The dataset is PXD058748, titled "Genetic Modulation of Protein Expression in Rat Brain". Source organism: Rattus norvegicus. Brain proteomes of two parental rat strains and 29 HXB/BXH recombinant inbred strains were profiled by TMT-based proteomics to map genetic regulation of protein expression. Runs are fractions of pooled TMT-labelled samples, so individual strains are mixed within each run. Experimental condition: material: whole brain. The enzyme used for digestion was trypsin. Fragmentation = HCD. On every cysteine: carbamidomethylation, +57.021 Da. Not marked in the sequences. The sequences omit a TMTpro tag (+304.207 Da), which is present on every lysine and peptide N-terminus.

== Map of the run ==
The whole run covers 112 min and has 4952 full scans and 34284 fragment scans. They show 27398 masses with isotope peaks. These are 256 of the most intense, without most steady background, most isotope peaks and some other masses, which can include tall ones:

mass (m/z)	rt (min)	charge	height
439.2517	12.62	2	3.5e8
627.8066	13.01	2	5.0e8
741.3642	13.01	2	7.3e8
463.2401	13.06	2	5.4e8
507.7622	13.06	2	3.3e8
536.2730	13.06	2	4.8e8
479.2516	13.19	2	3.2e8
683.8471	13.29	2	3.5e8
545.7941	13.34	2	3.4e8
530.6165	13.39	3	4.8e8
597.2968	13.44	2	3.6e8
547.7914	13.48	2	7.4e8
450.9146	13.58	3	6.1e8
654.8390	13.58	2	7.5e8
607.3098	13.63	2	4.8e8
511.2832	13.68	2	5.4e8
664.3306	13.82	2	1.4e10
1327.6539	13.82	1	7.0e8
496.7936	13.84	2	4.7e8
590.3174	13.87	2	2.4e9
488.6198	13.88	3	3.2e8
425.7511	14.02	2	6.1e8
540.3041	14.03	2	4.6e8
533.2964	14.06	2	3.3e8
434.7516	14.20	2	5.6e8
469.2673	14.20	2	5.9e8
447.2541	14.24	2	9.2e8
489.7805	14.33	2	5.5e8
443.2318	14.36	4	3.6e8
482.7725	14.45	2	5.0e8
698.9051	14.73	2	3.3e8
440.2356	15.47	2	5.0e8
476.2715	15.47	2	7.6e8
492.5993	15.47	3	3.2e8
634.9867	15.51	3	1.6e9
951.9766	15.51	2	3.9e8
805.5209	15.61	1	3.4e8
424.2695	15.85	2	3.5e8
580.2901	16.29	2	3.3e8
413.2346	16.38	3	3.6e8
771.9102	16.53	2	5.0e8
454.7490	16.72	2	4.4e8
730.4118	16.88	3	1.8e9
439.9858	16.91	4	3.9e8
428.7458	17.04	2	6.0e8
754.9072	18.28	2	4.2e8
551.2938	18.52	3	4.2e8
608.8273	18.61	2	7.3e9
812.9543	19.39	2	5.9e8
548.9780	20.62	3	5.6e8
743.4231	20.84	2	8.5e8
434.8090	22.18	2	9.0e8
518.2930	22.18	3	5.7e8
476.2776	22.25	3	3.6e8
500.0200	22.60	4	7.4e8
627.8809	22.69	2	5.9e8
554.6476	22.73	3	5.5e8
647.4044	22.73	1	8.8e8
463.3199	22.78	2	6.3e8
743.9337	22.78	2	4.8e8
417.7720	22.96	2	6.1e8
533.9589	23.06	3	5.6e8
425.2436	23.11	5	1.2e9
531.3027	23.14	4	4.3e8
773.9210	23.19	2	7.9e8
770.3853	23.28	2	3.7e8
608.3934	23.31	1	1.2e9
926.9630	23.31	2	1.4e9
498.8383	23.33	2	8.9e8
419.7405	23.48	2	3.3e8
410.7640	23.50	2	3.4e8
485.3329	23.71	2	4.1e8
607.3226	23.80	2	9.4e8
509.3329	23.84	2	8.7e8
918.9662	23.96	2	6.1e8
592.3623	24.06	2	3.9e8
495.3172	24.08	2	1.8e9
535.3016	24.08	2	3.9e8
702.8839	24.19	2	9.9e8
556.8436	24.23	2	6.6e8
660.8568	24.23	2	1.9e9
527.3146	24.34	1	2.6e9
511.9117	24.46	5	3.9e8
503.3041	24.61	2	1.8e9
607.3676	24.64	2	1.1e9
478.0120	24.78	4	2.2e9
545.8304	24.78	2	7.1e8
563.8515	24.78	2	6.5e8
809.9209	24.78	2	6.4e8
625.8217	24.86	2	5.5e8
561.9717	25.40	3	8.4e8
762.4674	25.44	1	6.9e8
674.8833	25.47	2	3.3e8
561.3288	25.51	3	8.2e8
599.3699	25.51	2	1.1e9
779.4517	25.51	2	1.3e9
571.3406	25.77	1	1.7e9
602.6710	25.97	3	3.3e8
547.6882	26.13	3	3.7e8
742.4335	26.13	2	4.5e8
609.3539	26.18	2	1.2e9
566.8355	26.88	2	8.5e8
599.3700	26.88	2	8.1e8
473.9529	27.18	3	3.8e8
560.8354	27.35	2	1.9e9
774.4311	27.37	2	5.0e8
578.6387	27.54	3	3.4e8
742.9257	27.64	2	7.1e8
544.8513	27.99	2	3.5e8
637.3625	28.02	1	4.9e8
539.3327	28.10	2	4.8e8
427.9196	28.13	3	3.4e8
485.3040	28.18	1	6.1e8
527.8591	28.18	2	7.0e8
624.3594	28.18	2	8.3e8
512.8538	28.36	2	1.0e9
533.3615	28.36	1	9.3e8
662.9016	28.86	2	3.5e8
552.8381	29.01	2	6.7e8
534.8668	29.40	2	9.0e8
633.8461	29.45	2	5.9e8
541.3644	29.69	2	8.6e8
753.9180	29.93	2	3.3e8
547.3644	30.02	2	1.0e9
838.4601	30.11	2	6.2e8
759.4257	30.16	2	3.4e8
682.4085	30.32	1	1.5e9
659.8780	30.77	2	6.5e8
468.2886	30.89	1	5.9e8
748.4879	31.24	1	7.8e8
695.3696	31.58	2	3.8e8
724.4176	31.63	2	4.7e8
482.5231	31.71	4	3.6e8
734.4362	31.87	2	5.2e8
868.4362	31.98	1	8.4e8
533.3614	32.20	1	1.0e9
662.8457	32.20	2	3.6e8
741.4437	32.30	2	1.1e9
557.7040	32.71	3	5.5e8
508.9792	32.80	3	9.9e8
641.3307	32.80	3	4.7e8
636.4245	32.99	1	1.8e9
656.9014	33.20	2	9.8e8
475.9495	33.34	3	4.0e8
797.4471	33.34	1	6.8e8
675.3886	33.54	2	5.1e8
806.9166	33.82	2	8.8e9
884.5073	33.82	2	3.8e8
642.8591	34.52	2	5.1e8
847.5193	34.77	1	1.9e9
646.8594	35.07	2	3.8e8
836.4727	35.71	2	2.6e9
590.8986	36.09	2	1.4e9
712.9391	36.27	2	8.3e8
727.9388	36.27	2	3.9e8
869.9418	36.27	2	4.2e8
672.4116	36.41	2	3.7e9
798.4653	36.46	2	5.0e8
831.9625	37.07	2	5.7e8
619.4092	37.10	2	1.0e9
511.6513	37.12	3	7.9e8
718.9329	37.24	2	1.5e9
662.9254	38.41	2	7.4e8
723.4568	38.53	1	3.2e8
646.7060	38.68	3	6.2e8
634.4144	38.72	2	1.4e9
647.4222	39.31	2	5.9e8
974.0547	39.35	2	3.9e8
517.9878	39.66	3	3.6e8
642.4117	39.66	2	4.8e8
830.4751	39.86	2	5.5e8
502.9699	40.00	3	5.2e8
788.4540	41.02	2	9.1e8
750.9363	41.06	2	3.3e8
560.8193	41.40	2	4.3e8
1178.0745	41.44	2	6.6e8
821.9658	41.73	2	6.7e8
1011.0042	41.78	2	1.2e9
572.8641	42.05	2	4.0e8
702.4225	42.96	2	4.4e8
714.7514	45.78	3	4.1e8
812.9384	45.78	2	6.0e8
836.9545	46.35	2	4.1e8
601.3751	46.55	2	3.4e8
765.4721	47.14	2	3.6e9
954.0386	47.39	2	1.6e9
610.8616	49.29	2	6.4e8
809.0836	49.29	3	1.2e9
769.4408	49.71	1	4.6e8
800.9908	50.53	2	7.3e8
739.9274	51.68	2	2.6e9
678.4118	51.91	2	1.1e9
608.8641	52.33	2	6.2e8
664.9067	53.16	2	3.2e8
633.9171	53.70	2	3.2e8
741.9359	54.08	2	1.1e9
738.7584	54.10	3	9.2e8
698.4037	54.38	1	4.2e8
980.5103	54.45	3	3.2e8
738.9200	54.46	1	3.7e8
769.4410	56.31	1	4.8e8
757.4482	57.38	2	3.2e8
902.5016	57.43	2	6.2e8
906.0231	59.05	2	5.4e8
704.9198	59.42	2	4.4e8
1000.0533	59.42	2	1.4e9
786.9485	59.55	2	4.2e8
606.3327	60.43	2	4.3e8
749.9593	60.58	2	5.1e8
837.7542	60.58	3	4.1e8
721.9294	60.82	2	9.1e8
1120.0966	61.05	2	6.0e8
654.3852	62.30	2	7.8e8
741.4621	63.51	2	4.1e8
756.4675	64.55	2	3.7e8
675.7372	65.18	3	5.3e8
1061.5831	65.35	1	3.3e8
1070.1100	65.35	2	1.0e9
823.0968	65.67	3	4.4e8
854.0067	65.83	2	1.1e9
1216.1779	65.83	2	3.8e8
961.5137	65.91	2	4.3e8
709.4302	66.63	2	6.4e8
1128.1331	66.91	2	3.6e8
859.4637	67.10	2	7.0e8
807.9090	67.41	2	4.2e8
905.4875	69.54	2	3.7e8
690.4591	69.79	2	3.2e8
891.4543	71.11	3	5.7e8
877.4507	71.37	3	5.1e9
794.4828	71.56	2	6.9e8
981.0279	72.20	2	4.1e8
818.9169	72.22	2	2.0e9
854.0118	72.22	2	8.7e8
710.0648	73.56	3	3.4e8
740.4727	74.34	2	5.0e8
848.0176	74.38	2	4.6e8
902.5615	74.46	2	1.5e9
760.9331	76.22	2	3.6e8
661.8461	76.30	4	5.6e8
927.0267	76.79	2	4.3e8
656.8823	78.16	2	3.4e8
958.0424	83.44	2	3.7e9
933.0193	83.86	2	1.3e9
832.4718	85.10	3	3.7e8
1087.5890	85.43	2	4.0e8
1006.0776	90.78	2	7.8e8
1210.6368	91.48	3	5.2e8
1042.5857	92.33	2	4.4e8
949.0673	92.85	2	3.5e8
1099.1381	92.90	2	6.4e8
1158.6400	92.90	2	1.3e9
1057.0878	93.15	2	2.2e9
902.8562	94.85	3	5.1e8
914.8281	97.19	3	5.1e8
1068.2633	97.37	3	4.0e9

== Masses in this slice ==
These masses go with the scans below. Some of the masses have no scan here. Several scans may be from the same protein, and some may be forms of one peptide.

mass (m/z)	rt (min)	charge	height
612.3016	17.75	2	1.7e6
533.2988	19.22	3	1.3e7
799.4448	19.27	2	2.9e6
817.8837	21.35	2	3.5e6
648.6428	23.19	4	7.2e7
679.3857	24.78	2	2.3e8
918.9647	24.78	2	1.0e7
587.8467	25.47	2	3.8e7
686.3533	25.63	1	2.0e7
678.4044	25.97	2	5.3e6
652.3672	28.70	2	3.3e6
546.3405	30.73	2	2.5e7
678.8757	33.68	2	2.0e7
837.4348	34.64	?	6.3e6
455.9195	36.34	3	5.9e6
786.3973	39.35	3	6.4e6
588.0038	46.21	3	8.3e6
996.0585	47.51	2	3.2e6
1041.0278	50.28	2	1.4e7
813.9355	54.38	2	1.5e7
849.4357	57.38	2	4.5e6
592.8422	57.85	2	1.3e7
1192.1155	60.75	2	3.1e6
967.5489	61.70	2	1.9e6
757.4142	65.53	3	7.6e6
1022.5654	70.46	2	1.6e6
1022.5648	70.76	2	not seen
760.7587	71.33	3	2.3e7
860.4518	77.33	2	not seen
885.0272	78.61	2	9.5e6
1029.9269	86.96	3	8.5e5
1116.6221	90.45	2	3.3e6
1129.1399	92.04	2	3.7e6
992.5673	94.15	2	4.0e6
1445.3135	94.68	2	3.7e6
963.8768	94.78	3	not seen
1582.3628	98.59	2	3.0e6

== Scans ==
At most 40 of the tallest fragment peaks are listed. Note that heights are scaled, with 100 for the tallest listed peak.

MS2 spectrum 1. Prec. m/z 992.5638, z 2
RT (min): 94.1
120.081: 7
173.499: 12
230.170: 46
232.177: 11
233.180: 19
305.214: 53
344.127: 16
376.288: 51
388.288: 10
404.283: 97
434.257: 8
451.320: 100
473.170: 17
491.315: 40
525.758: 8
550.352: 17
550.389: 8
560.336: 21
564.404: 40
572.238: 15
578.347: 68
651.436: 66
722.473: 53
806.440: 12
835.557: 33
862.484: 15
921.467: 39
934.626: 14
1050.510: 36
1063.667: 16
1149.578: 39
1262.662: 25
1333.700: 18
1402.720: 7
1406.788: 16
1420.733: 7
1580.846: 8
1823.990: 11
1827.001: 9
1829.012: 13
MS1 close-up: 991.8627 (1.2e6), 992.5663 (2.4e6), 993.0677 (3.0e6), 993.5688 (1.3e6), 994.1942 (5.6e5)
Marked peaks:
451.320: y1 +K
564.404: y2 +L
651.436: y3 +S
722.473: y4 +A
835.557: y5 +L
934.626: y6 +V
1063.667: y7 +E
1406.788: y10 +PMD
1580.846: y12 +SS
404.283: b1 +V
491.315: b2 +S
578.347: b3 +S
806.440: b5 +PM
921.467: b6 +D
1050.510: b7 +E
1149.578: b8 +V
1262.662: b9 +L
1333.700: b10 +A
1420.733: b11 +S
560.336: b3-H2O
1402.720: b11-H2O
376.288: a1
550.352: a3
344.127: internal PMD
473.170: internal PMDE
572.238: internal PMDEV
305.214: tag ion
Hits:
1. VSSPMDEVLASLK (confidence 99%)
Protein: Junction mediating and regulatory protein, p53 cofactor (Jmy, M0R8J3)

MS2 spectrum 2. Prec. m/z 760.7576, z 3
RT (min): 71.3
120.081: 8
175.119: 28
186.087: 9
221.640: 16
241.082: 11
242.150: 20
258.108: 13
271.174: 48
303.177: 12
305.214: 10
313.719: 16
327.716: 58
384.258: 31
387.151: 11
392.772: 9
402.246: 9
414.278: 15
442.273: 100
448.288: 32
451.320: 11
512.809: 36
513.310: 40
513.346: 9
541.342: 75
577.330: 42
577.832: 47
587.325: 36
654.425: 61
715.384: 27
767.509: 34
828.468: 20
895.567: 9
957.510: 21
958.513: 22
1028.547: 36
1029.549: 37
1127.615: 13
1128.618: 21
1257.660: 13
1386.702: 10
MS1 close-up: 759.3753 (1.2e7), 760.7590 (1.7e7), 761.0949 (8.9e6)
Marked peaks:
175.119: y1 +R
303.177: y2 +Q
402.246: y3 +V
587.325: y5 +GQ
715.384: y6 +Q
828.468: y7 +L
957.510: y8 +E
1028.547: y9 +A
1127.615: y10 +V
442.273: b1 +H
221.640: b1^2
541.342: b2 +V
271.174: b2^2
654.425: b3 +L
327.716: b3^2
767.509: b4 +L
384.258: b4^2
895.567: b5 +Q
448.288: b5^2
512.809: b6^2 +E
577.330: b7^2 +E
414.278: a1
513.346: a2
186.087: internal QG
242.150: internal LQ
258.108: internal QE
387.151: internal QEE
305.214: tag ion
513.310: b6^2 iso1
577.832: b7^2 iso1
958.513: y8 iso1
1029.549: y9 iso1
Hits:
1. HVLLQEEVAELQGQVQR (confidence 99%)
Protein: Protein GOLM2 (Golm2, D3ZW58)

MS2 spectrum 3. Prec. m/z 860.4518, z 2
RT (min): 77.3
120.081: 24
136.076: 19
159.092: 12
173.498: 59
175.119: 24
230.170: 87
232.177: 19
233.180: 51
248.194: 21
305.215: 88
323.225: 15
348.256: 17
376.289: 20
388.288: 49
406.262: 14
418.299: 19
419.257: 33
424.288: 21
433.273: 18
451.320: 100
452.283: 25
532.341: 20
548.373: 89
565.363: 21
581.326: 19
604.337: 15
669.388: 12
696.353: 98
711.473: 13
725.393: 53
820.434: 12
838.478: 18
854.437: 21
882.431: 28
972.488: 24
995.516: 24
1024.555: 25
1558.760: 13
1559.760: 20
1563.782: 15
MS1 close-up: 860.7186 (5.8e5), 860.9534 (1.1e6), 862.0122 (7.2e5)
Marked peaks:
451.320: y1 +K
565.363: y2 +N
725.393: y3 +C
838.478: y4 +L
1024.555: y5 +W
452.283: b1 +F
581.326: b2 +E
696.353: b3 +D
882.431: b4 +W
995.516: b5 +L
424.288: a1
854.437: a4
120.081: immonium F
159.092: immonium W
305.215: tag ion
Hits:
1. FEDWLCNK (confidence 99%)
Protein: RNA-binding protein 5 (Rbm5, B2GV05)

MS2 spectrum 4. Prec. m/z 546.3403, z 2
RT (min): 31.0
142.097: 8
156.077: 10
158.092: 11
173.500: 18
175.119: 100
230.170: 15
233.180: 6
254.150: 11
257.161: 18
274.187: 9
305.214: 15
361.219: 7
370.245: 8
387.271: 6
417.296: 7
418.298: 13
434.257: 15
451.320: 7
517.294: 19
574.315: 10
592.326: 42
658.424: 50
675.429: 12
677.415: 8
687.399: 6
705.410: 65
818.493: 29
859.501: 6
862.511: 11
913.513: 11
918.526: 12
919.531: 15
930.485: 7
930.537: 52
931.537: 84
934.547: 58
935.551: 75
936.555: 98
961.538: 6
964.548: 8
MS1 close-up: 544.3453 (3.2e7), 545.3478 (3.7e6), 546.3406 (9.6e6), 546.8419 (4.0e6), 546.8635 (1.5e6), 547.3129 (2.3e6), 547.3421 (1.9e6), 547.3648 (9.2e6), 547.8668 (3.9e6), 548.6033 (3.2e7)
Marked peaks:
175.119: y1 +R
274.187: y2 +V
387.271: y3 +I
658.424: y6 +GTL
434.257: b1 +E
592.326: b3 +GT
705.410: b4 +L
818.493: b5 +I
158.092: y1-NH3
257.161: y2-NH3
370.245: y3-NH3
574.315: b3-H2O
687.399: b4-H2O
677.415: a4
305.214: tag ion
Hits:
1. EGTLIVR (confidence 90%)
2. EGTLLVR (confidence 10%)
The I/L forms fit the peaks equally well.
Protein: non-specific serine/threonine protein kinase (Map4k4, A0A0G2K7W4)

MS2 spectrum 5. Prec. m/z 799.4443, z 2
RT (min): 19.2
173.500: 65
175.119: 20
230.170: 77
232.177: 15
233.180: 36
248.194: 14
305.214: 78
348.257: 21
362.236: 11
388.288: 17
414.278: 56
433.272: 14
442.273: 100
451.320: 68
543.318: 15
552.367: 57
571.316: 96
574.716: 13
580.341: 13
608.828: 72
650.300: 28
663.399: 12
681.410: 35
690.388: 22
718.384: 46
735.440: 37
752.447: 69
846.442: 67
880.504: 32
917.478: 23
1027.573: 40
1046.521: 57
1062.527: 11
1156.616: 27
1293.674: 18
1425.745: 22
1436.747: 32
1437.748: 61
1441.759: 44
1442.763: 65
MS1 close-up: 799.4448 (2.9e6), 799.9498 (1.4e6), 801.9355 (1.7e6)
Marked peaks:
451.320: y1 +K
552.367: y2 +T
681.410: y3 +E
752.447: y4 +A
880.504: y5 +Q
1027.573: y6 +F
1156.616: y7 +E
442.273: b1 +H
571.316: b2 +E
718.384: b3 +F
846.442: b4 +Q
917.478: b5 +A
1046.521: b6 +E
663.399: y3-H2O
414.278: a1
543.318: a2
690.388: a3
305.214: tag ion
Hits:
1. HEFQAETK (confidence 99%)
Protein: Heat shock protein 75 kDa, mitochondrial (Trap1, Q5XHZ0)

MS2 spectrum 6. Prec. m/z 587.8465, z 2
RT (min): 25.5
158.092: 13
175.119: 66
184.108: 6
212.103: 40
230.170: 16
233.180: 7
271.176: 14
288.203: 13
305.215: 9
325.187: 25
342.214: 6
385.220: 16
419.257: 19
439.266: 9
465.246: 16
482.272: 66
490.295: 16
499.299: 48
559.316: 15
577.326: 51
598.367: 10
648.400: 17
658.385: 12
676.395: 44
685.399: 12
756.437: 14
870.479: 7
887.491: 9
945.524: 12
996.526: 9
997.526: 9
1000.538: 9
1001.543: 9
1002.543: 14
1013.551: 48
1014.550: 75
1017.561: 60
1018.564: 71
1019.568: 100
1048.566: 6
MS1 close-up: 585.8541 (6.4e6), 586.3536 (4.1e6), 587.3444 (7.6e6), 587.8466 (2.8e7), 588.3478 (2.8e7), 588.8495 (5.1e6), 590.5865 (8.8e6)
Marked peaks:
175.119: y1 +R
288.203: y2 +L
499.299: y4 +PN
598.367: y5 +V
685.399: y6 +S
756.437: y7 +A
419.257: b1 +N
490.295: b2 +A
577.326: b3 +S
676.395: b4 +V
887.491: b6 +PN
158.092: y1-NH3
271.176: y2-NH3
385.220: y3-NH3
482.272: y4-NH3
559.316: b3-H2O
658.385: b4-H2O
648.400: a4
184.108: internal PN-CO
212.103: internal PN
325.187: internal PNL
305.215: tag ion
Hits:
1. NASVPNLR (confidence 99%)
Protein: Mitochondrial fission regulator 1-like (Mtfr1l, Q5XII9)

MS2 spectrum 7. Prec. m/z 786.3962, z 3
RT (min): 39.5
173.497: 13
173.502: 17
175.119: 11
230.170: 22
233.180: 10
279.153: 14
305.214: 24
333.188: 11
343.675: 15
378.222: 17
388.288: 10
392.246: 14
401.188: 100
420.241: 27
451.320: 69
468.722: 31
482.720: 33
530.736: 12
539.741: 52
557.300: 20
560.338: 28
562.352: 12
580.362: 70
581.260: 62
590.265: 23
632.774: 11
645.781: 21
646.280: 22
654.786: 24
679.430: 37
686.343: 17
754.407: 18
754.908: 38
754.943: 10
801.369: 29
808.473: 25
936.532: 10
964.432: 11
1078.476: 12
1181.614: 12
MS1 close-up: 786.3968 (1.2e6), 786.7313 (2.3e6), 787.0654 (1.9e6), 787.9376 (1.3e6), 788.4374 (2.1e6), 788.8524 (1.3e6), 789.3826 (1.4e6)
Marked peaks:
451.320: y1 +K
580.362: y2 +E
679.430: y3 +V
808.473: y4 +E
936.532: y5 +Q
420.241: b1 +D
557.300: b2 +H
279.153: b2^2
686.343: b3 +E
343.675: b3^2
801.369: b4 +D
401.188: b4^2
964.432: b5 +Y
482.720: b5^2
1078.476: b6 +N
539.741: b6^2
590.265: b7^2 +T
654.786: b8^2 +E
562.352: y2-H2O
530.736: b6-H2O^2
581.260: b7-H2O^2
645.781: b8-H2O^2
392.246: a1
305.214: tag ion
646.280: b8-H2O^2 iso1
Hits:
1. DHEDYNTELQEVEK (confidence 99%)
Protein: Spectrin repeat containing nuclear envelope protein 1 (Syne1, A0ABK0LBQ4)

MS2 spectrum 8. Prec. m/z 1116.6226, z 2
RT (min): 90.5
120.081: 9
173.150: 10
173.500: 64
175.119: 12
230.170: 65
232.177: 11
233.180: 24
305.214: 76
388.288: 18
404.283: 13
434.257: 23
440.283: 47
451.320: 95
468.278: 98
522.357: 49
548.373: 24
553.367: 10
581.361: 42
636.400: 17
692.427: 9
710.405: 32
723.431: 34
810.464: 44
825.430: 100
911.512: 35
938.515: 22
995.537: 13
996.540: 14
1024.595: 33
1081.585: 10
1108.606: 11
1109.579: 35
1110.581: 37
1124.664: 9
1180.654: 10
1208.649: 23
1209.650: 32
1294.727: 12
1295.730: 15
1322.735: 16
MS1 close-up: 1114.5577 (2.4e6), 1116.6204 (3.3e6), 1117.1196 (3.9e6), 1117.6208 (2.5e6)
Marked peaks:
451.320: y1 +K
522.357: y2 +A
636.400: y3 +N
723.431: y4 +S
810.464: y5 +S
911.512: y6 +T
1024.595: y7 +L
1294.727: y10 +GNV
468.278: b1 +Y
581.361: b2 +L
710.405: b3 +E
825.430: b4 +D
938.515: b5 +L
995.537: b6 +G
1109.579: b7 +N
1208.649: b8 +V
440.283: a1
553.367: a2
1081.585: a7
1180.654: a8
305.214: tag ion
996.540: b6 iso1
1110.581: b7 iso1
1209.650: b8 iso1
1295.730: y10 iso1
Hits:
1. YLEDLGNVLTSSNAK (confidence 99%)
Protein: Acyl-CoA-binding domain-containing protein 5 (Acbd5, A0A8I6AH07)

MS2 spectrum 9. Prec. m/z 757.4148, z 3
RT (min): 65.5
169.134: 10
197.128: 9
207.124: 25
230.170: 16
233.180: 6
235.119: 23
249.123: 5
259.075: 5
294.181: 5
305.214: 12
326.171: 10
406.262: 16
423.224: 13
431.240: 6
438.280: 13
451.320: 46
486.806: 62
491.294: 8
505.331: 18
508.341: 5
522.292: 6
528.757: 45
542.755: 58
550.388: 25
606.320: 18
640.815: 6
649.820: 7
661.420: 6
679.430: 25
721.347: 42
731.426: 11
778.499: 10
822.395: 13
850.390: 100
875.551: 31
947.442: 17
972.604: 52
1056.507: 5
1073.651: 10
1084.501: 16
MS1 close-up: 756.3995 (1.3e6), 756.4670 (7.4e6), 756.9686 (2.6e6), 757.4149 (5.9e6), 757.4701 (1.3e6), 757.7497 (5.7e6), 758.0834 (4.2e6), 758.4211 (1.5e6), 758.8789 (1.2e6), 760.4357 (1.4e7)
Marked peaks:
451.320: y1 +K
550.388: y2 +V
679.430: y3 +E
778.499: y4 +V
875.551: y5 +P
438.280: y5^2
972.604: y6 +P
486.806: y6^2
1073.651: y7 +T
491.294: b1 +W
606.320: b2 +D
721.347: b3 +D
850.390: b4 +E
947.442: b5 +P
1084.501: b6 +H
542.755: b6^2
649.820: b8^2 +IT
661.420: y3-H2O
640.815: b8-H2O^2
822.395: a4
1056.507: a6
169.134: internal PV-CO
197.128: internal PV
207.124: internal PH-CO
235.119: internal PH
294.181: internal PPV
326.171: internal PVE
423.224: internal PPVE
522.292: internal PPVEV
305.214: tag ion
Hits:
1. WDDEPHITPPVEVK (confidence 99%)
Protein: Zinc finger protein 638 (Zfp638, A0ABK0LYF2)

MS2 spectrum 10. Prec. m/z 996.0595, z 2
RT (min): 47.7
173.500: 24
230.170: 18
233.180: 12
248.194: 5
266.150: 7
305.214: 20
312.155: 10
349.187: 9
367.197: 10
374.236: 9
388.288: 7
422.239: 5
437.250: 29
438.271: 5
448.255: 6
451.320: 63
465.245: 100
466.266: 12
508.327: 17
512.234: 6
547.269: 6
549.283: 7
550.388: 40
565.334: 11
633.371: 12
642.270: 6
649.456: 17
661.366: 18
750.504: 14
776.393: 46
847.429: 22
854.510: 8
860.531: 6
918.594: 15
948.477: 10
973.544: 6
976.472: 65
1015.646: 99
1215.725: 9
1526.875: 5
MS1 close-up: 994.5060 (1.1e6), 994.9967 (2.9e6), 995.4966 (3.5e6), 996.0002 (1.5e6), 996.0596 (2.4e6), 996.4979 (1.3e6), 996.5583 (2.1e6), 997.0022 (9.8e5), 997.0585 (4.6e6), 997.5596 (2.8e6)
Marked peaks:
451.320: y1 +K
550.388: y2 +V
649.456: y3 +V
750.504: y4 +T
918.594: y6 +PA
1015.646: y7 +P
508.327: y7^2
1215.725: y9 +AE
1526.875: y12 +PVD
465.245: b1 +C
661.366: b3 +PV
776.393: b4 +D
847.429: b5 +A
976.472: b6 +E
437.250: a1
633.371: a3
948.477: a6
266.150: internal PPA
312.155: internal PVD
367.197: internal PPAT
466.266: internal PPATV
512.234: internal PVDAE
565.334: internal PPATVV
305.214: tag ion
Hits:
1. CPVDAEPPATVVK (confidence 99%)
Protein: Protein turtle homolog B (Igsf9b, D3ZB51)

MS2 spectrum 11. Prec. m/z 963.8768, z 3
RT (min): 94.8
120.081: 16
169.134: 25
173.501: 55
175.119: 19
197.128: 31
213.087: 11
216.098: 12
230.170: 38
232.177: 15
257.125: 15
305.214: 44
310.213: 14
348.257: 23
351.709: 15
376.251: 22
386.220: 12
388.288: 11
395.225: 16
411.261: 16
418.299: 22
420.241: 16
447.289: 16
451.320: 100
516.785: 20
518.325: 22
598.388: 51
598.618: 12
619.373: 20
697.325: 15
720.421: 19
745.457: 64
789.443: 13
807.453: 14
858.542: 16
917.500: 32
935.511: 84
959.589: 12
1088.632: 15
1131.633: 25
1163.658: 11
Marked peaks:
451.320: y1 +K
598.388: y2 +F
745.457: y3 +F
858.542: y4 +I
959.589: y5 +T
1088.632: y6 +E
376.251: b1 +A
447.289: b2 +A
518.325: b3 +A
619.373: b4 +T
720.421: b5 +T
807.453: b6 +S
935.511: b7 +Q
1131.633: b9 +PV
789.443: b6-H2O
917.500: b7-H2O
348.257: a1
169.134: internal PV-CO
197.128: internal PV
216.098: internal SQ
257.125: internal QQ
310.213: internal PVL
411.261: internal PVLT
120.081: immonium F
305.214: tag ion
Hits:
1. AAATTSQPVLTSQQIETIFFK (confidence 99%)
Protein: Breakpoint cluster region protein (Bcr, F1LXF1)

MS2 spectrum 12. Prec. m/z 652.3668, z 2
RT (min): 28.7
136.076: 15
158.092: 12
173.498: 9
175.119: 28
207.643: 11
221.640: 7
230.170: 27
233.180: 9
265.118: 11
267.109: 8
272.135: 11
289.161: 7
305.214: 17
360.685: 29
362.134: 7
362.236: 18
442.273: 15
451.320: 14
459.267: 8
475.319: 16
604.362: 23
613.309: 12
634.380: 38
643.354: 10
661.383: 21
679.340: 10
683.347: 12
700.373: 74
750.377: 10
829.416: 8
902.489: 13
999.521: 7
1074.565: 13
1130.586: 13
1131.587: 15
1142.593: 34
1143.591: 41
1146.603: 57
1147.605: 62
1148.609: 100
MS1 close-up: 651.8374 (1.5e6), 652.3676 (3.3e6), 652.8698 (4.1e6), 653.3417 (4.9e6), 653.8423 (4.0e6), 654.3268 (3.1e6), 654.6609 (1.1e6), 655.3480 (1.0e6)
Marked peaks:
175.119: y1 +R
289.161: y3 +GG
459.267: y5 +GL
643.354: y7 +PS
700.373: y8 +G
829.416: y9 +E
362.236: b1 +G
475.319: b2 +L
604.362: b3 +E
661.383: b4 +G
902.489: b7 +PSG
158.092: y1-NH3
272.135: y3-NH3
683.347: y8-NH3
305.214: tag ion
Hits:
1. GLEGPSGLGGR (confidence 99%)
Protein: Protein turtle homolog B (Igsf9b, D3ZB51)

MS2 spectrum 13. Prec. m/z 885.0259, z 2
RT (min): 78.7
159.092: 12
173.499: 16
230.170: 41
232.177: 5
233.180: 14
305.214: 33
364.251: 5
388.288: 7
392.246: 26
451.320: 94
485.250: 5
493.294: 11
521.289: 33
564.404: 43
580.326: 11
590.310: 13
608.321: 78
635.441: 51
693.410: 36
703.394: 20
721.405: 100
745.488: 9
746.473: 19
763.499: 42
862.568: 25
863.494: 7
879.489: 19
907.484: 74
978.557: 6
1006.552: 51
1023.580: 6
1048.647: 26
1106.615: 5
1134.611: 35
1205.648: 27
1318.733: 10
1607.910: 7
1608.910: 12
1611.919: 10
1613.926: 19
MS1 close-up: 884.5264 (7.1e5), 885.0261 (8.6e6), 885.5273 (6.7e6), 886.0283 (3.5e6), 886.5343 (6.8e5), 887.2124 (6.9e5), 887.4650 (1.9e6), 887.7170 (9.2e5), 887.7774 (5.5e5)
Marked peaks:
451.320: y1 +K
564.404: y2 +L
635.441: y3 +A
763.499: y4 +Q
862.568: y5 +V
1048.647: y6 +W
392.246: b1 +S
521.289: b2 +E
608.321: b3 +S
721.405: b4 +I
907.484: b5 +W
1006.552: b6 +V
1134.611: b7 +Q
1205.648: b8 +A
1318.733: b9 +L
745.488: y4-H2O
746.473: y4-NH3
590.310: b3-H2O
703.394: b4-H2O
364.251: a1
493.294: a2
580.326: a3
693.410: a4
879.489: a5
978.557: a6
1106.615: a7
485.250: internal WVQA
159.092: immonium W
305.214: tag ion
Hits:
1. SESIWVQALK (confidence 99%)
Protein: Neurobeachin (Nbea, A0A8I6AP41)

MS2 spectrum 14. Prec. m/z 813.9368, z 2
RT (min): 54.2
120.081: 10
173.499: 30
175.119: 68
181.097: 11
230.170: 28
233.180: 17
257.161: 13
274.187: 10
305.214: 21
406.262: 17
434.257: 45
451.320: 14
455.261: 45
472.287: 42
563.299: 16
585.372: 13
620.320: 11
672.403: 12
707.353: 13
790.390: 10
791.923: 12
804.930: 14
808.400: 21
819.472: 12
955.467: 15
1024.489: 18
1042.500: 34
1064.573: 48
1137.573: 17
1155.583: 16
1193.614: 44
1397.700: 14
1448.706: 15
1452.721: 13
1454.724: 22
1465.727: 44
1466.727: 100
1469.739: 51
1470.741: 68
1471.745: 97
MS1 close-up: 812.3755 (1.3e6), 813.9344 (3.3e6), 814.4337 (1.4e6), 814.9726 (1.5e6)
Marked peaks:
175.119: y1 +R
274.187: y2 +V
472.287: y4 +PT
585.372: y5 +L
672.403: y6 +S
819.472: y7 +F
1064.573: y10 +GST
1193.614: y11 +E
434.257: b1 +E
563.299: b2 +E
620.320: b3 +G
707.353: b4 +S
808.400: b5 +T
955.467: b6 +F
1042.500: b7 +S
1155.583: b8 +L
257.161: y2-NH3
455.261: y4-NH3
790.390: b5-H2O
1024.489: b7-H2O
1137.573: b8-H2O
406.262: a1
804.930: prec-H2O^2
120.081: immonium F
305.214: tag ion
Hits:
1. EEGSTFSLPTVR (confidence 99%)
Protein: Zinc phosphodiesterase ELAC protein 2 (Elac2, Q8CGS5)

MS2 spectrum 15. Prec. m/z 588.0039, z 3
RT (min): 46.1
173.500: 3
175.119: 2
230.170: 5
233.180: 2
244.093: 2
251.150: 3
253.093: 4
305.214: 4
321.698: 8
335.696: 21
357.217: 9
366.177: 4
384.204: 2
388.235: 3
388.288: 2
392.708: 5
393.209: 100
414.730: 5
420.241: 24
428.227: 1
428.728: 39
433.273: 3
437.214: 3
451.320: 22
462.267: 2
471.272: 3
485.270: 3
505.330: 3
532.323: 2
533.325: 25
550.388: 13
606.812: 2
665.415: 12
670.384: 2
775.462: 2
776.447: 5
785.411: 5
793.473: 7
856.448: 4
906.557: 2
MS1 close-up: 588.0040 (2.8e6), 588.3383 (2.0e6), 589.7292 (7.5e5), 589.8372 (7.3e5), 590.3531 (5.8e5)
Marked peaks:
451.320: y1 +K
550.388: y2 +V
665.415: y3 +D
793.473: y4 +Q
906.557: y5 +I
420.241: b1 +D
533.325: b2 +L
670.384: b3 +H
335.696: b3^2
785.411: b4 +D
393.209: b4^2
856.448: b5 +A
428.728: b5^2
485.270: b6^2 +I
606.812: b8^2 +QD
775.462: y4-H2O
776.447: y4-NH3
388.235: y4-H2O^2
384.204: b4-H2O^2
505.330: a2
244.093: internal QD
251.150: internal LH
253.093: internal HD
366.177: internal LHD
437.214: internal LHDA
305.214: tag ion
Hits:
1. DLHDAIQDVK (confidence 99%)
Protein: Spectrin repeat containing nuclear envelope protein 1 (Syne1, A0ABK0LBQ4)

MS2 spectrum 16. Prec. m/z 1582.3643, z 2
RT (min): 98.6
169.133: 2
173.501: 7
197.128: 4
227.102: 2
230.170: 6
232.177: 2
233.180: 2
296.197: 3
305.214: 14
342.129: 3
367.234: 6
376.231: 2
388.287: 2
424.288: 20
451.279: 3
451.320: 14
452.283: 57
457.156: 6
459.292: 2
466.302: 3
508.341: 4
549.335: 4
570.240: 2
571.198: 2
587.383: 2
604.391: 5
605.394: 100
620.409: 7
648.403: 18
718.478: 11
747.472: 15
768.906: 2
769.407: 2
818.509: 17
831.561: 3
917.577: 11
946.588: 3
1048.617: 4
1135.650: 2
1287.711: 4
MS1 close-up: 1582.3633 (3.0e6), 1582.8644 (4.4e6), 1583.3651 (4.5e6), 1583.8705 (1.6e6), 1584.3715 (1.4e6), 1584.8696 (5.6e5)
Marked peaks:
451.320: y1 +K
508.341: y2 +G
605.394: y3 +P
718.478: y4 +L
831.561: y5 +L
946.588: y6 +D
1287.711: y9 +PED
452.283: b1 +F
549.335: b2 +P
648.403: b3 +V
747.472: b4 +V
818.509: b5 +A
917.577: b6 +V
1048.617: b7 +M
1135.650: b8 +S
587.383: y3-H2O
424.288: a1
620.409: a3
169.133: internal PV-CO
197.128: internal PV
227.102: internal PE
296.197: internal PVV
342.129: internal PED
367.234: internal PVVA
457.156: internal PEDD
466.302: internal PVVAV
570.240: internal PEDDL
305.214: tag ion
Hits:
1. FPVVAVMSTGNELLNPEDDLLPGK (confidence 99%)
Protein: Gephyrin (Gphn, Q03555)

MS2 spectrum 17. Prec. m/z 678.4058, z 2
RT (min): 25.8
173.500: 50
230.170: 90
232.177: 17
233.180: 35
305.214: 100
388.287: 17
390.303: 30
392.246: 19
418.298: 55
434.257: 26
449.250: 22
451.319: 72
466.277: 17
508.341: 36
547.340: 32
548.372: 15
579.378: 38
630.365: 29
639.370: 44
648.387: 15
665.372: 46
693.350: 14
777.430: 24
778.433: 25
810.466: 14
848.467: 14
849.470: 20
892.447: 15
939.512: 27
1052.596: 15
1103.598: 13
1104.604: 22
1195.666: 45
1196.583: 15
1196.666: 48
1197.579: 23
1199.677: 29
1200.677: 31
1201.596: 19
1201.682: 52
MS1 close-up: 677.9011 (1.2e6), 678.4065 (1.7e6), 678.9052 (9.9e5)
Marked peaks:
451.319: y1 +K
508.341: y2 +G
579.378: y3 +A
418.298: b1 +I
547.340: b2 +E
648.387: b3 +T
777.430: b4 +E
848.467: b5 +A
390.303: a1
305.214: tag ion
Hits:
1. IETEAGK (confidence 99%)
Protein: Multiple domain complement regulator 1 (Csmd1, Q45NC2)

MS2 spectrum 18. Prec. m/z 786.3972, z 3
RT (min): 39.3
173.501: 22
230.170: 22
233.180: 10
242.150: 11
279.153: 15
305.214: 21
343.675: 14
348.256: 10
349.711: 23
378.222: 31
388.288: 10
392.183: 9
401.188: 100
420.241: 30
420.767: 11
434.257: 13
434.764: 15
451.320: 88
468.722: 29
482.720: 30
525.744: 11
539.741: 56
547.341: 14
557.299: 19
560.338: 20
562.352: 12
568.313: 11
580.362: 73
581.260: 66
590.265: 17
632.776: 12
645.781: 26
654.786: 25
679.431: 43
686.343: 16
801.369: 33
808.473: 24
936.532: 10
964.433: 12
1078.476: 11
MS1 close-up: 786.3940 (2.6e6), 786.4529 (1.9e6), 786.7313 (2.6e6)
Same precursor as scan 7 and at about the same time. The peaks in common include scan 7's b6^2, b7^2, b8^2, y1, y2, y3, y4 and y5.
Marked peaks:
451.320: y1 +K
580.362: y2 +E
679.431: y3 +V
808.473: y4 +E
936.532: y5 +Q
420.241: b1 +D
557.299: b2 +H
279.153: b2^2
686.343: b3 +E
343.675: b3^2
801.369: b4 +D
401.188: b4^2
964.433: b5 +Y
482.720: b5^2
1078.476: b6 +N
539.741: b6^2
590.265: b7^2 +T
654.786: b8^2 +E
562.352: y2-H2O
392.183: b4-H2O^2
581.260: b7-H2O^2
645.781: b8-H2O^2
242.150: internal LQ
305.214: tag ion
Hits:
1. DHEDYNTELQEVEK (confidence 99%)
Protein: Spectrin repeat containing nuclear envelope protein 1 (Syne1, A0ABK0LBQ4)

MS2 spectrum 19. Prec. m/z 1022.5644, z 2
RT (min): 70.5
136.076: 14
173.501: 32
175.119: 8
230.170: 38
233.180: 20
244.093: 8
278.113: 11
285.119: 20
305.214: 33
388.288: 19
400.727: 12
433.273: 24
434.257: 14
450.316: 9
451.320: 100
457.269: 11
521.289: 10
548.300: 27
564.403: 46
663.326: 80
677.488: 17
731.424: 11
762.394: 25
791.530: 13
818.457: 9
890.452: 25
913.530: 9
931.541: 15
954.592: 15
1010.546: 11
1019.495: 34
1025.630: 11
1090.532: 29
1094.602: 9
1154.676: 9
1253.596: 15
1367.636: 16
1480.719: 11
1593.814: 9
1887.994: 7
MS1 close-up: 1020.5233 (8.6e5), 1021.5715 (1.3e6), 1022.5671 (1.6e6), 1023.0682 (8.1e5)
Marked peaks:
451.320: y1 +K
564.403: y2 +I
677.488: y3 +L
791.530: y4 +N
954.592: y5 +Y
1025.630: y6 +A
1154.676: y7 +E
433.273: b1 +Q
548.300: b2 +D
663.326: b3 +D
762.394: b4 +V
890.452: b5 +Q
1019.495: b6 +E
1090.532: b7 +A
1253.596: b8 +Y
1367.636: b9 +N
1480.719: b10 +L
1593.814: b11 +I
278.113: internal YN
136.076: immonium Y
305.214: tag ion
Hits:
1. QDDVQEAYNLIK (confidence 99%)
Protein: Intraflagellar transport protein 56 (Ift56, Q5U2N8)

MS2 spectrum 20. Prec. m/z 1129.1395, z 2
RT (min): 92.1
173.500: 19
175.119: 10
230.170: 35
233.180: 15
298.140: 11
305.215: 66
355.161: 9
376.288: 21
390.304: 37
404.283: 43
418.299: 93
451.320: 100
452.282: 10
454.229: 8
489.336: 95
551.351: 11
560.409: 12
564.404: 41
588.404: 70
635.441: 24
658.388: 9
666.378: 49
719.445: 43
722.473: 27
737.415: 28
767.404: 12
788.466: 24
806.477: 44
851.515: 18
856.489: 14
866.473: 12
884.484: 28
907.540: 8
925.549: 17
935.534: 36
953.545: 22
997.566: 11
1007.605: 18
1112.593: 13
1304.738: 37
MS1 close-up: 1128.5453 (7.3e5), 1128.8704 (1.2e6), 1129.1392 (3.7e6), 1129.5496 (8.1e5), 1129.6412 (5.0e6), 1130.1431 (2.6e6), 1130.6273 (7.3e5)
Marked peaks:
451.320: y1 +K
564.404: y2 +I
635.441: y3 +A
722.473: y4 +S
851.515: y5 +E
1007.605: y7 +GV
1304.738: y10 +PAE
418.299: b1 +I
489.336: b2 +A
588.404: b3 +V
719.445: b4 +M
806.477: b5 +S
953.545: b6 +F
788.466: b5-H2O
935.534: b6-H2O
390.304: a1
560.409: a3
925.549: a6
298.140: internal PAE
355.161: internal PAEG
454.229: internal PAEGV
305.215: tag ion
Hits:
1. IAVMSFPAEGVESAIK (confidence 99%)
Protein: Cyclin-G-associated kinase (Gak, P97874)

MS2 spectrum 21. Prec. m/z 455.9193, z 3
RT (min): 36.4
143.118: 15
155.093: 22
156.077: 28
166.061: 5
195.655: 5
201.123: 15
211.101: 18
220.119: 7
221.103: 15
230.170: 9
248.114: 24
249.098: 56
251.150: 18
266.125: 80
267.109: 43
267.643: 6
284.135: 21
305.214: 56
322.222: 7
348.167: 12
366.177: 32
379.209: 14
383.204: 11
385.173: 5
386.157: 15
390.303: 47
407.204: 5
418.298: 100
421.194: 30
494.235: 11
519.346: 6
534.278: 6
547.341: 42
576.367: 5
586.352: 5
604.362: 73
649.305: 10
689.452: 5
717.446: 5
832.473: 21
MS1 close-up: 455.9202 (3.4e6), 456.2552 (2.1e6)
Marked peaks:
156.077: y1 +H
284.135: y2 +Q
421.194: y3 +H
211.101: y3^2
534.278: y4 +I
267.643: y4^2
649.305: y5 +D
418.298: b1 +L
547.341: b2 +E
604.362: b3 +G
717.446: b4 +L
832.473: b5 +D
266.125: y2-H2O
267.109: y2-NH3
586.352: b3-H2O
390.303: a1
519.346: a2
576.367: a3
689.452: a4
251.150: internal IH
366.177: internal DIH
379.209: internal IHQ
494.235: internal DIHQ
305.214: tag ion
Hits:
1. LEGLDIHQH (confidence 99%)
Protein: Golgi apparatus membrane protein TVP23 homolog (Tvp23a, A6K4K0)

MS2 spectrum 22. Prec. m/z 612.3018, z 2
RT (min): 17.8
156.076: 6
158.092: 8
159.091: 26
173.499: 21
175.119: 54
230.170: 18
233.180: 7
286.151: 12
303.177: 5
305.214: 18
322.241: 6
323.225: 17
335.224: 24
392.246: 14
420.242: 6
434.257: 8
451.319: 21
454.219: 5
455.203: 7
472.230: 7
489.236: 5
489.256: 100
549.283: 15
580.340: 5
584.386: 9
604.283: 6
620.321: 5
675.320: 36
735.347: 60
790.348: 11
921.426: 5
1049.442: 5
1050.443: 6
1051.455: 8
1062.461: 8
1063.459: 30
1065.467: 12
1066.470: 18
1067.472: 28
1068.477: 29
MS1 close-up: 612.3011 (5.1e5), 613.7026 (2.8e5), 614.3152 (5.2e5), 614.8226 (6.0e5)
Marked peaks:
175.119: y1 +R
303.177: y2 +Q
489.256: y3 +W
604.283: y4 +D
675.320: y5 +A
790.348: y6 +D
434.257: b1 +E
549.283: b2 +D
620.321: b3 +A
735.347: b4 +D
921.426: b5 +W
158.092: y1-NH3
286.151: y2-NH3
472.230: y3-NH3
159.091: immonium W
305.214: tag ion
Hits:
1. EDADWQR (confidence 99%)
Protein: Junction mediating and regulatory protein, p53 cofactor (Jmy, M0R8J3)

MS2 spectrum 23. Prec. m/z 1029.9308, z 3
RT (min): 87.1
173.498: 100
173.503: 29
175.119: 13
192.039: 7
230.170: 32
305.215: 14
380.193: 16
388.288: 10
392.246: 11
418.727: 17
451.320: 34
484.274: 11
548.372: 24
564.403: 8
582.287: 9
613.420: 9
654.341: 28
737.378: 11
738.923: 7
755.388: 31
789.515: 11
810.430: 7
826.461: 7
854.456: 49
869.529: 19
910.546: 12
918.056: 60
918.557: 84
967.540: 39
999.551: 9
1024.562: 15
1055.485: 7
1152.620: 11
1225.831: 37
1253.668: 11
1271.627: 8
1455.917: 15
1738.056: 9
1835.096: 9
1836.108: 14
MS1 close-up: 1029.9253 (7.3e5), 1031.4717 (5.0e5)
Marked peaks:
451.320: y1 +K
548.372: y2 +P
1225.831: y8
613.420: y8^2
1455.917: y10 +TE
1738.056: y13 +PGQ
869.529: y13^2
1835.096: y14 +P
918.056: y14^2
392.246: b1 +S
654.341: b3 +FD
755.388: b4 +T
854.456: b5 +V
967.540: b6 +I
1024.562: b7 +G
1152.620: b9 +AG
1253.668: b10 +T
737.378: b4-H2O
826.461: a5
380.193: internal PPGQ
305.215: tag ion
918.557: y14^2 iso1
1836.108: y14 iso1
Hits:
1. SFDTVIGAGTPPGQTEPLLVVRPK (confidence 99%)
Protein: Pecanex-like protein (Pcnx3, D3ZSQ1)

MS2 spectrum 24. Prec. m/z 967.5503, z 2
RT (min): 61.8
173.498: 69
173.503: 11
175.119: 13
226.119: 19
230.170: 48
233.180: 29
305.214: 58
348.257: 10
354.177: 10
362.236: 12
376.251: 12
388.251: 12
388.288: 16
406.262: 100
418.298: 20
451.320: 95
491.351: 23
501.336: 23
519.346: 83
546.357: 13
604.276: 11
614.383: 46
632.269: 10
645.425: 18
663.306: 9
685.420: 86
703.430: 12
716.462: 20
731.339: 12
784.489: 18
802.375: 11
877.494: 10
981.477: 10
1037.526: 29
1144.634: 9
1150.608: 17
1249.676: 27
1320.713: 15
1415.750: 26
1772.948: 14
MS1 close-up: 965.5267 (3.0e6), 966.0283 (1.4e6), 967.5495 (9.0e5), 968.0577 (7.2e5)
Marked peaks:
451.320: y1 +K
614.383: y2 +Y
685.420: y3 +A
784.489: y4 +V
1144.634: y7 +SCL
1415.750: y10 +PSS
406.262: b1 +T
519.346: b2 +L
703.430: b4 +PS
877.494: b6 +SS
1037.526: b7 +C
1150.608: b8 +L
1249.676: b9 +V
1320.713: b10 +A
501.336: b2-H2O
491.351: a2
632.269: internal PSSSCL
305.214: tag ion
Hits:
1. TLPSSSCLVAYK (confidence 99%)
Protein: Disks large-associated protein 4 (Dlgap4, P97839)

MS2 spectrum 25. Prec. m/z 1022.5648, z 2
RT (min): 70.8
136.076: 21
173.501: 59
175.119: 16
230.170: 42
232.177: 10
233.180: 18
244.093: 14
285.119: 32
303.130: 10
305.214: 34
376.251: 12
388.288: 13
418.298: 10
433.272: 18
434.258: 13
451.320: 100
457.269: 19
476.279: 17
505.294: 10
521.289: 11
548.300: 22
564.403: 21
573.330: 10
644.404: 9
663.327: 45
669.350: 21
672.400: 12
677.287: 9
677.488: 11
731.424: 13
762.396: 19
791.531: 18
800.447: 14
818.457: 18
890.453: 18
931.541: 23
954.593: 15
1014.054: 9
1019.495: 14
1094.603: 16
Same precursor as scan 19 and at about the same time. Recurring here: scan 19's b4, b5, b6, y1, y2, y3, y4 and y5.
Marked peaks:
451.320: y1 +K
564.403: y2 +I
677.488: y3 +L
791.531: y4 +N
954.593: y5 +Y
433.272: b1 +Q
548.300: b2 +D
663.327: b3 +D
762.396: b4 +V
890.453: b5 +Q
1019.495: b6 +E
1014.054: prec-NH3^2
136.076: immonium Y
305.214: tag ion
Hits:
1. QDDVQEAYNLIK (confidence 99%)
Protein: Intraflagellar transport protein 56 (Ift56, Q5U2N8)

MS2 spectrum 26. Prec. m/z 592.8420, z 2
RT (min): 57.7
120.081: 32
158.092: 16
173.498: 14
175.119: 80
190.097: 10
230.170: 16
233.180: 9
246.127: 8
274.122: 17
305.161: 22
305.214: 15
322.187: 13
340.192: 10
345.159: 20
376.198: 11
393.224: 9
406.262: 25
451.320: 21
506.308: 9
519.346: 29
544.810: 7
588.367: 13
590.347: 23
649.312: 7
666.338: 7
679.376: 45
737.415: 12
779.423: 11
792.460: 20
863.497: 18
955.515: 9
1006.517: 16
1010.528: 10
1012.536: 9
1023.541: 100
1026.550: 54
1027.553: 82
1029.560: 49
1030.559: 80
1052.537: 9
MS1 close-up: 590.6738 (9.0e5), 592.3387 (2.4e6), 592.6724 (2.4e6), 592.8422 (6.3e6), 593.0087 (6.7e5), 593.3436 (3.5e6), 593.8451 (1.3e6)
Marked peaks:
175.119: y1 +R
322.187: y2 +F
393.224: y3 +A
506.308: y4 +L
666.338: y5 +C
779.423: y6 +I
406.262: b1 +T
519.346: b2 +I
679.376: b3 +C
792.460: b4 +L
863.497: b5 +A
158.092: y1-NH3
305.161: y2-NH3
376.198: y3-NH3
649.312: y5-NH3
345.159: internal CLA
120.081: immonium F
305.214: tag ion
Hits:
1. TICLAFR (confidence 99%)
Protein: Plasma membrane calcium-transporting ATPase 1 (Atp2b1, P11505)

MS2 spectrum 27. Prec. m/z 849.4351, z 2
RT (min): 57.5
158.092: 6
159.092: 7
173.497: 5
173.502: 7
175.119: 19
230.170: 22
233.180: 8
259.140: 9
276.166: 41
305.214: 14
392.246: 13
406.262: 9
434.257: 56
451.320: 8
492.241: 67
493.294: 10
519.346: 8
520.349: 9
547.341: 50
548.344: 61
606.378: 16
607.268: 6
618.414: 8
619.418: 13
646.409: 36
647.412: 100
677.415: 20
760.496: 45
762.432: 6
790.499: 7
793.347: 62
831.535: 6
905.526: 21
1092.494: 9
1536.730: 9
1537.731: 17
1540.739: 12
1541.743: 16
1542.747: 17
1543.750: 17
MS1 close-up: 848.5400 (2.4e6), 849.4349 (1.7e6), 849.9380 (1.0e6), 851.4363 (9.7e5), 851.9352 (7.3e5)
Marked peaks:
175.119: y1 +R
276.166: y2 +T
492.241: y4 +SE
607.268: y5 +D
793.347: y6 +W
1092.494: y9 +AID
392.246: b1 +S
493.294: b2 +T
606.378: b3 +L
677.415: b4 +A
790.499: b5 +I
905.526: b6 +D
158.092: y1-NH3
259.140: y2-NH3
159.092: immonium W
305.214: tag ion
Hits:
1. STLAIDWDSETR (confidence 99%)
Protein: Ubiquitin carboxyl-terminal hydrolase 4 (Usp4, B2GUZ1)

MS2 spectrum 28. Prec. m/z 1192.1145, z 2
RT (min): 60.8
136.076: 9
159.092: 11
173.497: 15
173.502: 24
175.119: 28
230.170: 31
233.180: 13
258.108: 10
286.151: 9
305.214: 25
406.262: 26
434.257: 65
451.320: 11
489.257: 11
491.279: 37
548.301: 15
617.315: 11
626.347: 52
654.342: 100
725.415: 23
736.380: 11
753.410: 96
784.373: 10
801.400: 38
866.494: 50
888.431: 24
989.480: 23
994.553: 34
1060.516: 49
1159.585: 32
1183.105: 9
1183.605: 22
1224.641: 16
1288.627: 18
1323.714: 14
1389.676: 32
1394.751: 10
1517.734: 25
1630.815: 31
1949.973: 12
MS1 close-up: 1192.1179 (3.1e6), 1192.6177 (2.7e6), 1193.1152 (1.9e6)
Marked peaks:
175.119: y1 +R
489.257: y3 +WQ
617.315: y5 +GA
801.400: y7 +PS
888.431: y8 +S
989.480: y9 +T
1060.516: y10 +A
1159.585: y11 +V
1288.627: y12 +E
1389.676: y13 +T
1517.734: y14 +Q
1630.815: y15 +L
1949.973: y18 +GYV
434.257: b1 +E
491.279: b2 +G
654.342: b3 +Y
753.410: b4 +V
866.494: b5 +L
994.553: b6 +Q
1224.641: b8 +TE
1323.714: b9 +V
1394.751: b10 +A
286.151: y2-NH3
784.373: y7-NH3
406.262: a1
626.347: a3
725.415: a4
1183.105: prec-H2O^2
1183.605: prec-NH3^2
136.076: immonium Y
159.092: immonium W
305.214: tag ion
Hits:
1. EGYVLQTEVATSPSGAWQR (confidence 99%)
Protein: Myosin phosphatase Rho interacting protein (Mprip, A0A0G2JUR5)

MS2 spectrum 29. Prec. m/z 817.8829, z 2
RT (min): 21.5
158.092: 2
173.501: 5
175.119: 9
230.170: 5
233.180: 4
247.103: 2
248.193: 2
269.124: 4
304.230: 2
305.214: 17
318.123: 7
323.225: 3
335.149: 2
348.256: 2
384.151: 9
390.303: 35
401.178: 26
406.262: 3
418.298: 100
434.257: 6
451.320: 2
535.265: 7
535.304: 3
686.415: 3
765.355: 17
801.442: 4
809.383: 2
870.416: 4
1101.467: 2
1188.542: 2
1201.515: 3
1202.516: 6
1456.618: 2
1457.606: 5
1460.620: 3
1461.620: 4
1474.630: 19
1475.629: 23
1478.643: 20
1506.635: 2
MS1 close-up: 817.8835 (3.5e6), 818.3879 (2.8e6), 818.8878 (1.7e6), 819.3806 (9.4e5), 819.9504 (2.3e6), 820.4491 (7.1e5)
Marked peaks:
175.119: y1 +R
335.149: y2 +C
535.265: y4 +SI
765.355: y6 +TE
1201.515: y10
434.257: b1 +E
535.304: b2 +T
870.416: b5 +YGD
158.092: y1-NH3
318.123: y2-NH3
406.262: a1
305.214: tag ion
Hits:
1. ETYGDTESICR (confidence 99%)
Protein: Plasma membrane calcium-transporting ATPase 2 (Atp2b2, P11506)

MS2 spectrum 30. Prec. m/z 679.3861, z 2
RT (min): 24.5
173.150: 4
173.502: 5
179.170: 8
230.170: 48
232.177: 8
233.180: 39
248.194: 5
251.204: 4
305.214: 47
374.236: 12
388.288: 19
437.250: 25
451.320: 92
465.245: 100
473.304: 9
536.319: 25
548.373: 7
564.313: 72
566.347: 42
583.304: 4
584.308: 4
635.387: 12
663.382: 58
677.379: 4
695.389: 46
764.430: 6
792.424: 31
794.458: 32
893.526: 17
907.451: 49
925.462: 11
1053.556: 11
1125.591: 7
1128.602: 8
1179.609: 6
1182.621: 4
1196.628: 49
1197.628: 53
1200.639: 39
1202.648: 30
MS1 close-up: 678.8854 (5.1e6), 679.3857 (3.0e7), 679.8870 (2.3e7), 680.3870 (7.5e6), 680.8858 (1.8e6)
Marked peaks:
451.320: y1 +K
566.347: y2 +D
695.389: y3 +E
794.458: y4 +V
564.313: b3 +MAG
663.382: b4 +V
792.424: b5 +E
907.451: b6 +D
677.379: y3-H2O
536.319: a3
635.387: a4
764.430: a5
305.214: tag ion
Hits:
1. MAGVEDK (confidence 90%)
Protein: Dynein, axonemal, heavy chain 6 (Dnah6, F1LXT8)

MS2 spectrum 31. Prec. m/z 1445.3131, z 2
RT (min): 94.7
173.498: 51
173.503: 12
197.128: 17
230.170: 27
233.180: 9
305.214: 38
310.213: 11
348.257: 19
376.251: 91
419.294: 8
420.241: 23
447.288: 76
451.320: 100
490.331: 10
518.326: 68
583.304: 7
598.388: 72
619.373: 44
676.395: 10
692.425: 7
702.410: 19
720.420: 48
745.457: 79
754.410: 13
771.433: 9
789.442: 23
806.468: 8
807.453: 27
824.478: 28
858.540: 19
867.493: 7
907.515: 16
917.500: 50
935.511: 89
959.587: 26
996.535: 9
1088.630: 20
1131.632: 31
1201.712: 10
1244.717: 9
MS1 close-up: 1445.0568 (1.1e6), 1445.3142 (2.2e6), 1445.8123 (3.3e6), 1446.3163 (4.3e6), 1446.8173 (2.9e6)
Same neutral mass as scan 11, in a different charge state and at about the same time. Recurring here: scan 11's b7, b9, y1, y2, y3, y4, y5 and y6.
Marked peaks:
451.320: y1 +K
598.388: y2 +F
745.457: y3 +F
858.540: y4 +I
959.587: y5 +T
1088.630: y6 +E
1201.712: y7 +I
376.251: b1 +A
447.288: b2 +A
518.326: b3 +A
619.373: b4 +T
720.420: b5 +T
807.453: b6 +S
935.511: b7 +Q
1131.632: b9 +PV
1244.717: b10 +L
702.410: b5-H2O
789.442: b6-H2O
917.500: b7-H2O
348.257: a1
419.294: a2
490.331: a3
692.425: a5
907.515: a7
197.128: internal PV
310.213: internal PVL
305.214: tag ion
Hits:
1. AAATTSQPVLTSQQIETIFFK (confidence 99%)
Protein: Breakpoint cluster region protein (Bcr, F1LXF1)

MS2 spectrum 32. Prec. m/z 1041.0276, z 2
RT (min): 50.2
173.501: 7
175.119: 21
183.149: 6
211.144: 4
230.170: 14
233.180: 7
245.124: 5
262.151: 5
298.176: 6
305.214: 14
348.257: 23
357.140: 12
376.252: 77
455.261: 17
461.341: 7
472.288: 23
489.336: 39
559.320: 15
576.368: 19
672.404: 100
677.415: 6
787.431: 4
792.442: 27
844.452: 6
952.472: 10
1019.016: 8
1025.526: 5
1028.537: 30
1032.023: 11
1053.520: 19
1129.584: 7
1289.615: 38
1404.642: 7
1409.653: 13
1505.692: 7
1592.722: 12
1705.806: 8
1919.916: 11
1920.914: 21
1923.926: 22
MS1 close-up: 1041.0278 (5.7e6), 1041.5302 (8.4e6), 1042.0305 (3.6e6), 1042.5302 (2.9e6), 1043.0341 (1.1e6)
Marked peaks:
175.119: y1 +R
262.151: y2 +S
472.288: y4 +PL
559.320: y5 +S
672.404: y6 +L
787.431: y7 +D
844.452: y8 +G
1028.537: y10 +PS
1129.584: y11 +T
1289.615: y12 +C
1404.642: y13 +D
1505.692: y14 +T
1592.722: y15 +S
1705.806: y16 +L
376.252: b1 +A
489.336: b2 +L
576.368: b3 +S
677.415: b4 +T
792.442: b5 +D
952.472: b6 +C
1053.520: b7 +T
1409.653: b11
245.124: y2-NH3
455.261: y4-NH3
348.257: a1
461.341: a2
1025.526: a7
1032.023: prec-H2O^2
183.149: internal PL-CO
211.144: internal PL
298.176: internal LSP
357.140: internal PSGD
305.214: tag ion
Hits:
1. ALSTDCTPSGDLSPLSR (confidence 99%)
Protein: Arf-GAP with GTPase, ANK repeat and PH domain-containing protein 2 (Agap2, Q8CGU4)

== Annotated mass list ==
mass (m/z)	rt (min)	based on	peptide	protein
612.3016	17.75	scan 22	EDADWQR	Jmy
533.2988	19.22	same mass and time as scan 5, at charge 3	HEFQAETK	Trap1
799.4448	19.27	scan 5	HEFQAETK	Trap1
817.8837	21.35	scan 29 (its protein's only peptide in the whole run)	ETYGDTESICR	Atp2b2 (rests on one peptide)
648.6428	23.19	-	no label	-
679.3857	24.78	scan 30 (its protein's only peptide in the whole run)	MAGVEDK	Dnah6 (rests on one peptide)
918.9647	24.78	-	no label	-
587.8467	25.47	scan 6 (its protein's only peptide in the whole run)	NASVPNLR	Mtfr1l (rests on one peptide)
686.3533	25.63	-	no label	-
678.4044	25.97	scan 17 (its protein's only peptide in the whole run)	IETEAGK	Csmd1 (rests on one peptide)
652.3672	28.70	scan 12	GLEGPSGLGGR	Igsf9b
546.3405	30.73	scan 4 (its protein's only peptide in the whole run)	EGTLIVR	Map4k4 (rests on one peptide)
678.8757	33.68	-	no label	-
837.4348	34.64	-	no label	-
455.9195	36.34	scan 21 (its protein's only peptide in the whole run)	LEGLDIHQH	Tvp23a (rests on one peptide)
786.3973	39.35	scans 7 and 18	DHEDYNTELQEVEK	Syne1
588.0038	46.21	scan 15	DLHDAIQDVK	Syne1
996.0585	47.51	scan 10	CPVDAEPPATVVK	Igsf9b
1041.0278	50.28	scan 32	ALSTDCTPSGDLSPLSR	Agap2
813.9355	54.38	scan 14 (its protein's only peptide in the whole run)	EEGSTFSLPTVR	Elac2 (rests on one peptide)
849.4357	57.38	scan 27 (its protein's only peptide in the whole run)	STLAIDWDSETR	Usp4 (rests on one peptide)
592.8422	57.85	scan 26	TICLAFR	Atp2b1
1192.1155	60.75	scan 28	EGYVLQTEVATSPSGAWQR	Mprip
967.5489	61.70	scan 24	TLPSSSCLVAYK	Dlgap4
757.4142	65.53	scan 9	WDDEPHITPPVEVK	Zfp638
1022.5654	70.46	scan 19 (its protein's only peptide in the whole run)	QDDVQEAYNLIK	Ift56 (rests on one peptide)
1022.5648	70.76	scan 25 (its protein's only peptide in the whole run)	QDDVQEAYNLIK	Ift56 (rests on one peptide)
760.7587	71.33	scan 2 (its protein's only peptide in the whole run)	HVLLQEEVAELQGQVQR	Golm2 (rests on one peptide)
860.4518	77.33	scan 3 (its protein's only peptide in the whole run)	FEDWLCNK	Rbm5 (rests on one peptide)
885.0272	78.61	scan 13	SESIWVQALK	Nbea
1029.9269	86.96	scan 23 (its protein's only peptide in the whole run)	SFDTVIGAGTPPGQTEPLLVVRPK	Pcnx3 (rests on one peptide)
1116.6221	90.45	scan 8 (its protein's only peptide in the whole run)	YLEDLGNVLTSSNAK	Acbd5 (rests on one peptide)
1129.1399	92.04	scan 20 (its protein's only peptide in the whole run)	IAVMSFPAEGVESAIK	Gak (rests on one peptide)
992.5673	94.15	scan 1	VSSPMDEVLASLK	Jmy
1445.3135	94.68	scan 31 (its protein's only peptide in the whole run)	AAATTSQPVLTSQQIETIFFK	Bcr (rests on one peptide)
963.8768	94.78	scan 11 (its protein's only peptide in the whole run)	AAATTSQPVLTSQQIETIFFK	Bcr (rests on one peptide)
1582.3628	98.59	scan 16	FPVVAVMSTGNELLNPEDDLLPGK	Gphn

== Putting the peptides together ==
- Scans 1 and 22: 2 peptides of Junction mediating and regulatory protein, p53 cofactor (Jmy, M0R8J3). These scans cover residues 408-414 and 877-889 of its 978 residues.
- Scans 7, 15 and 18: 2 peptides of Spectrin repeat containing nuclear envelope protein 1 (Syne1, A0ABK0LBQ4). These scans cover residues 1896-1905 and 3911-3924 of its 8717 residues.
- Scans 10 and 12: 2 peptides of Protein turtle homolog B (Igsf9b, D3ZB51). These scans cover residues 346-358 and 936-946 of its 1328 residues.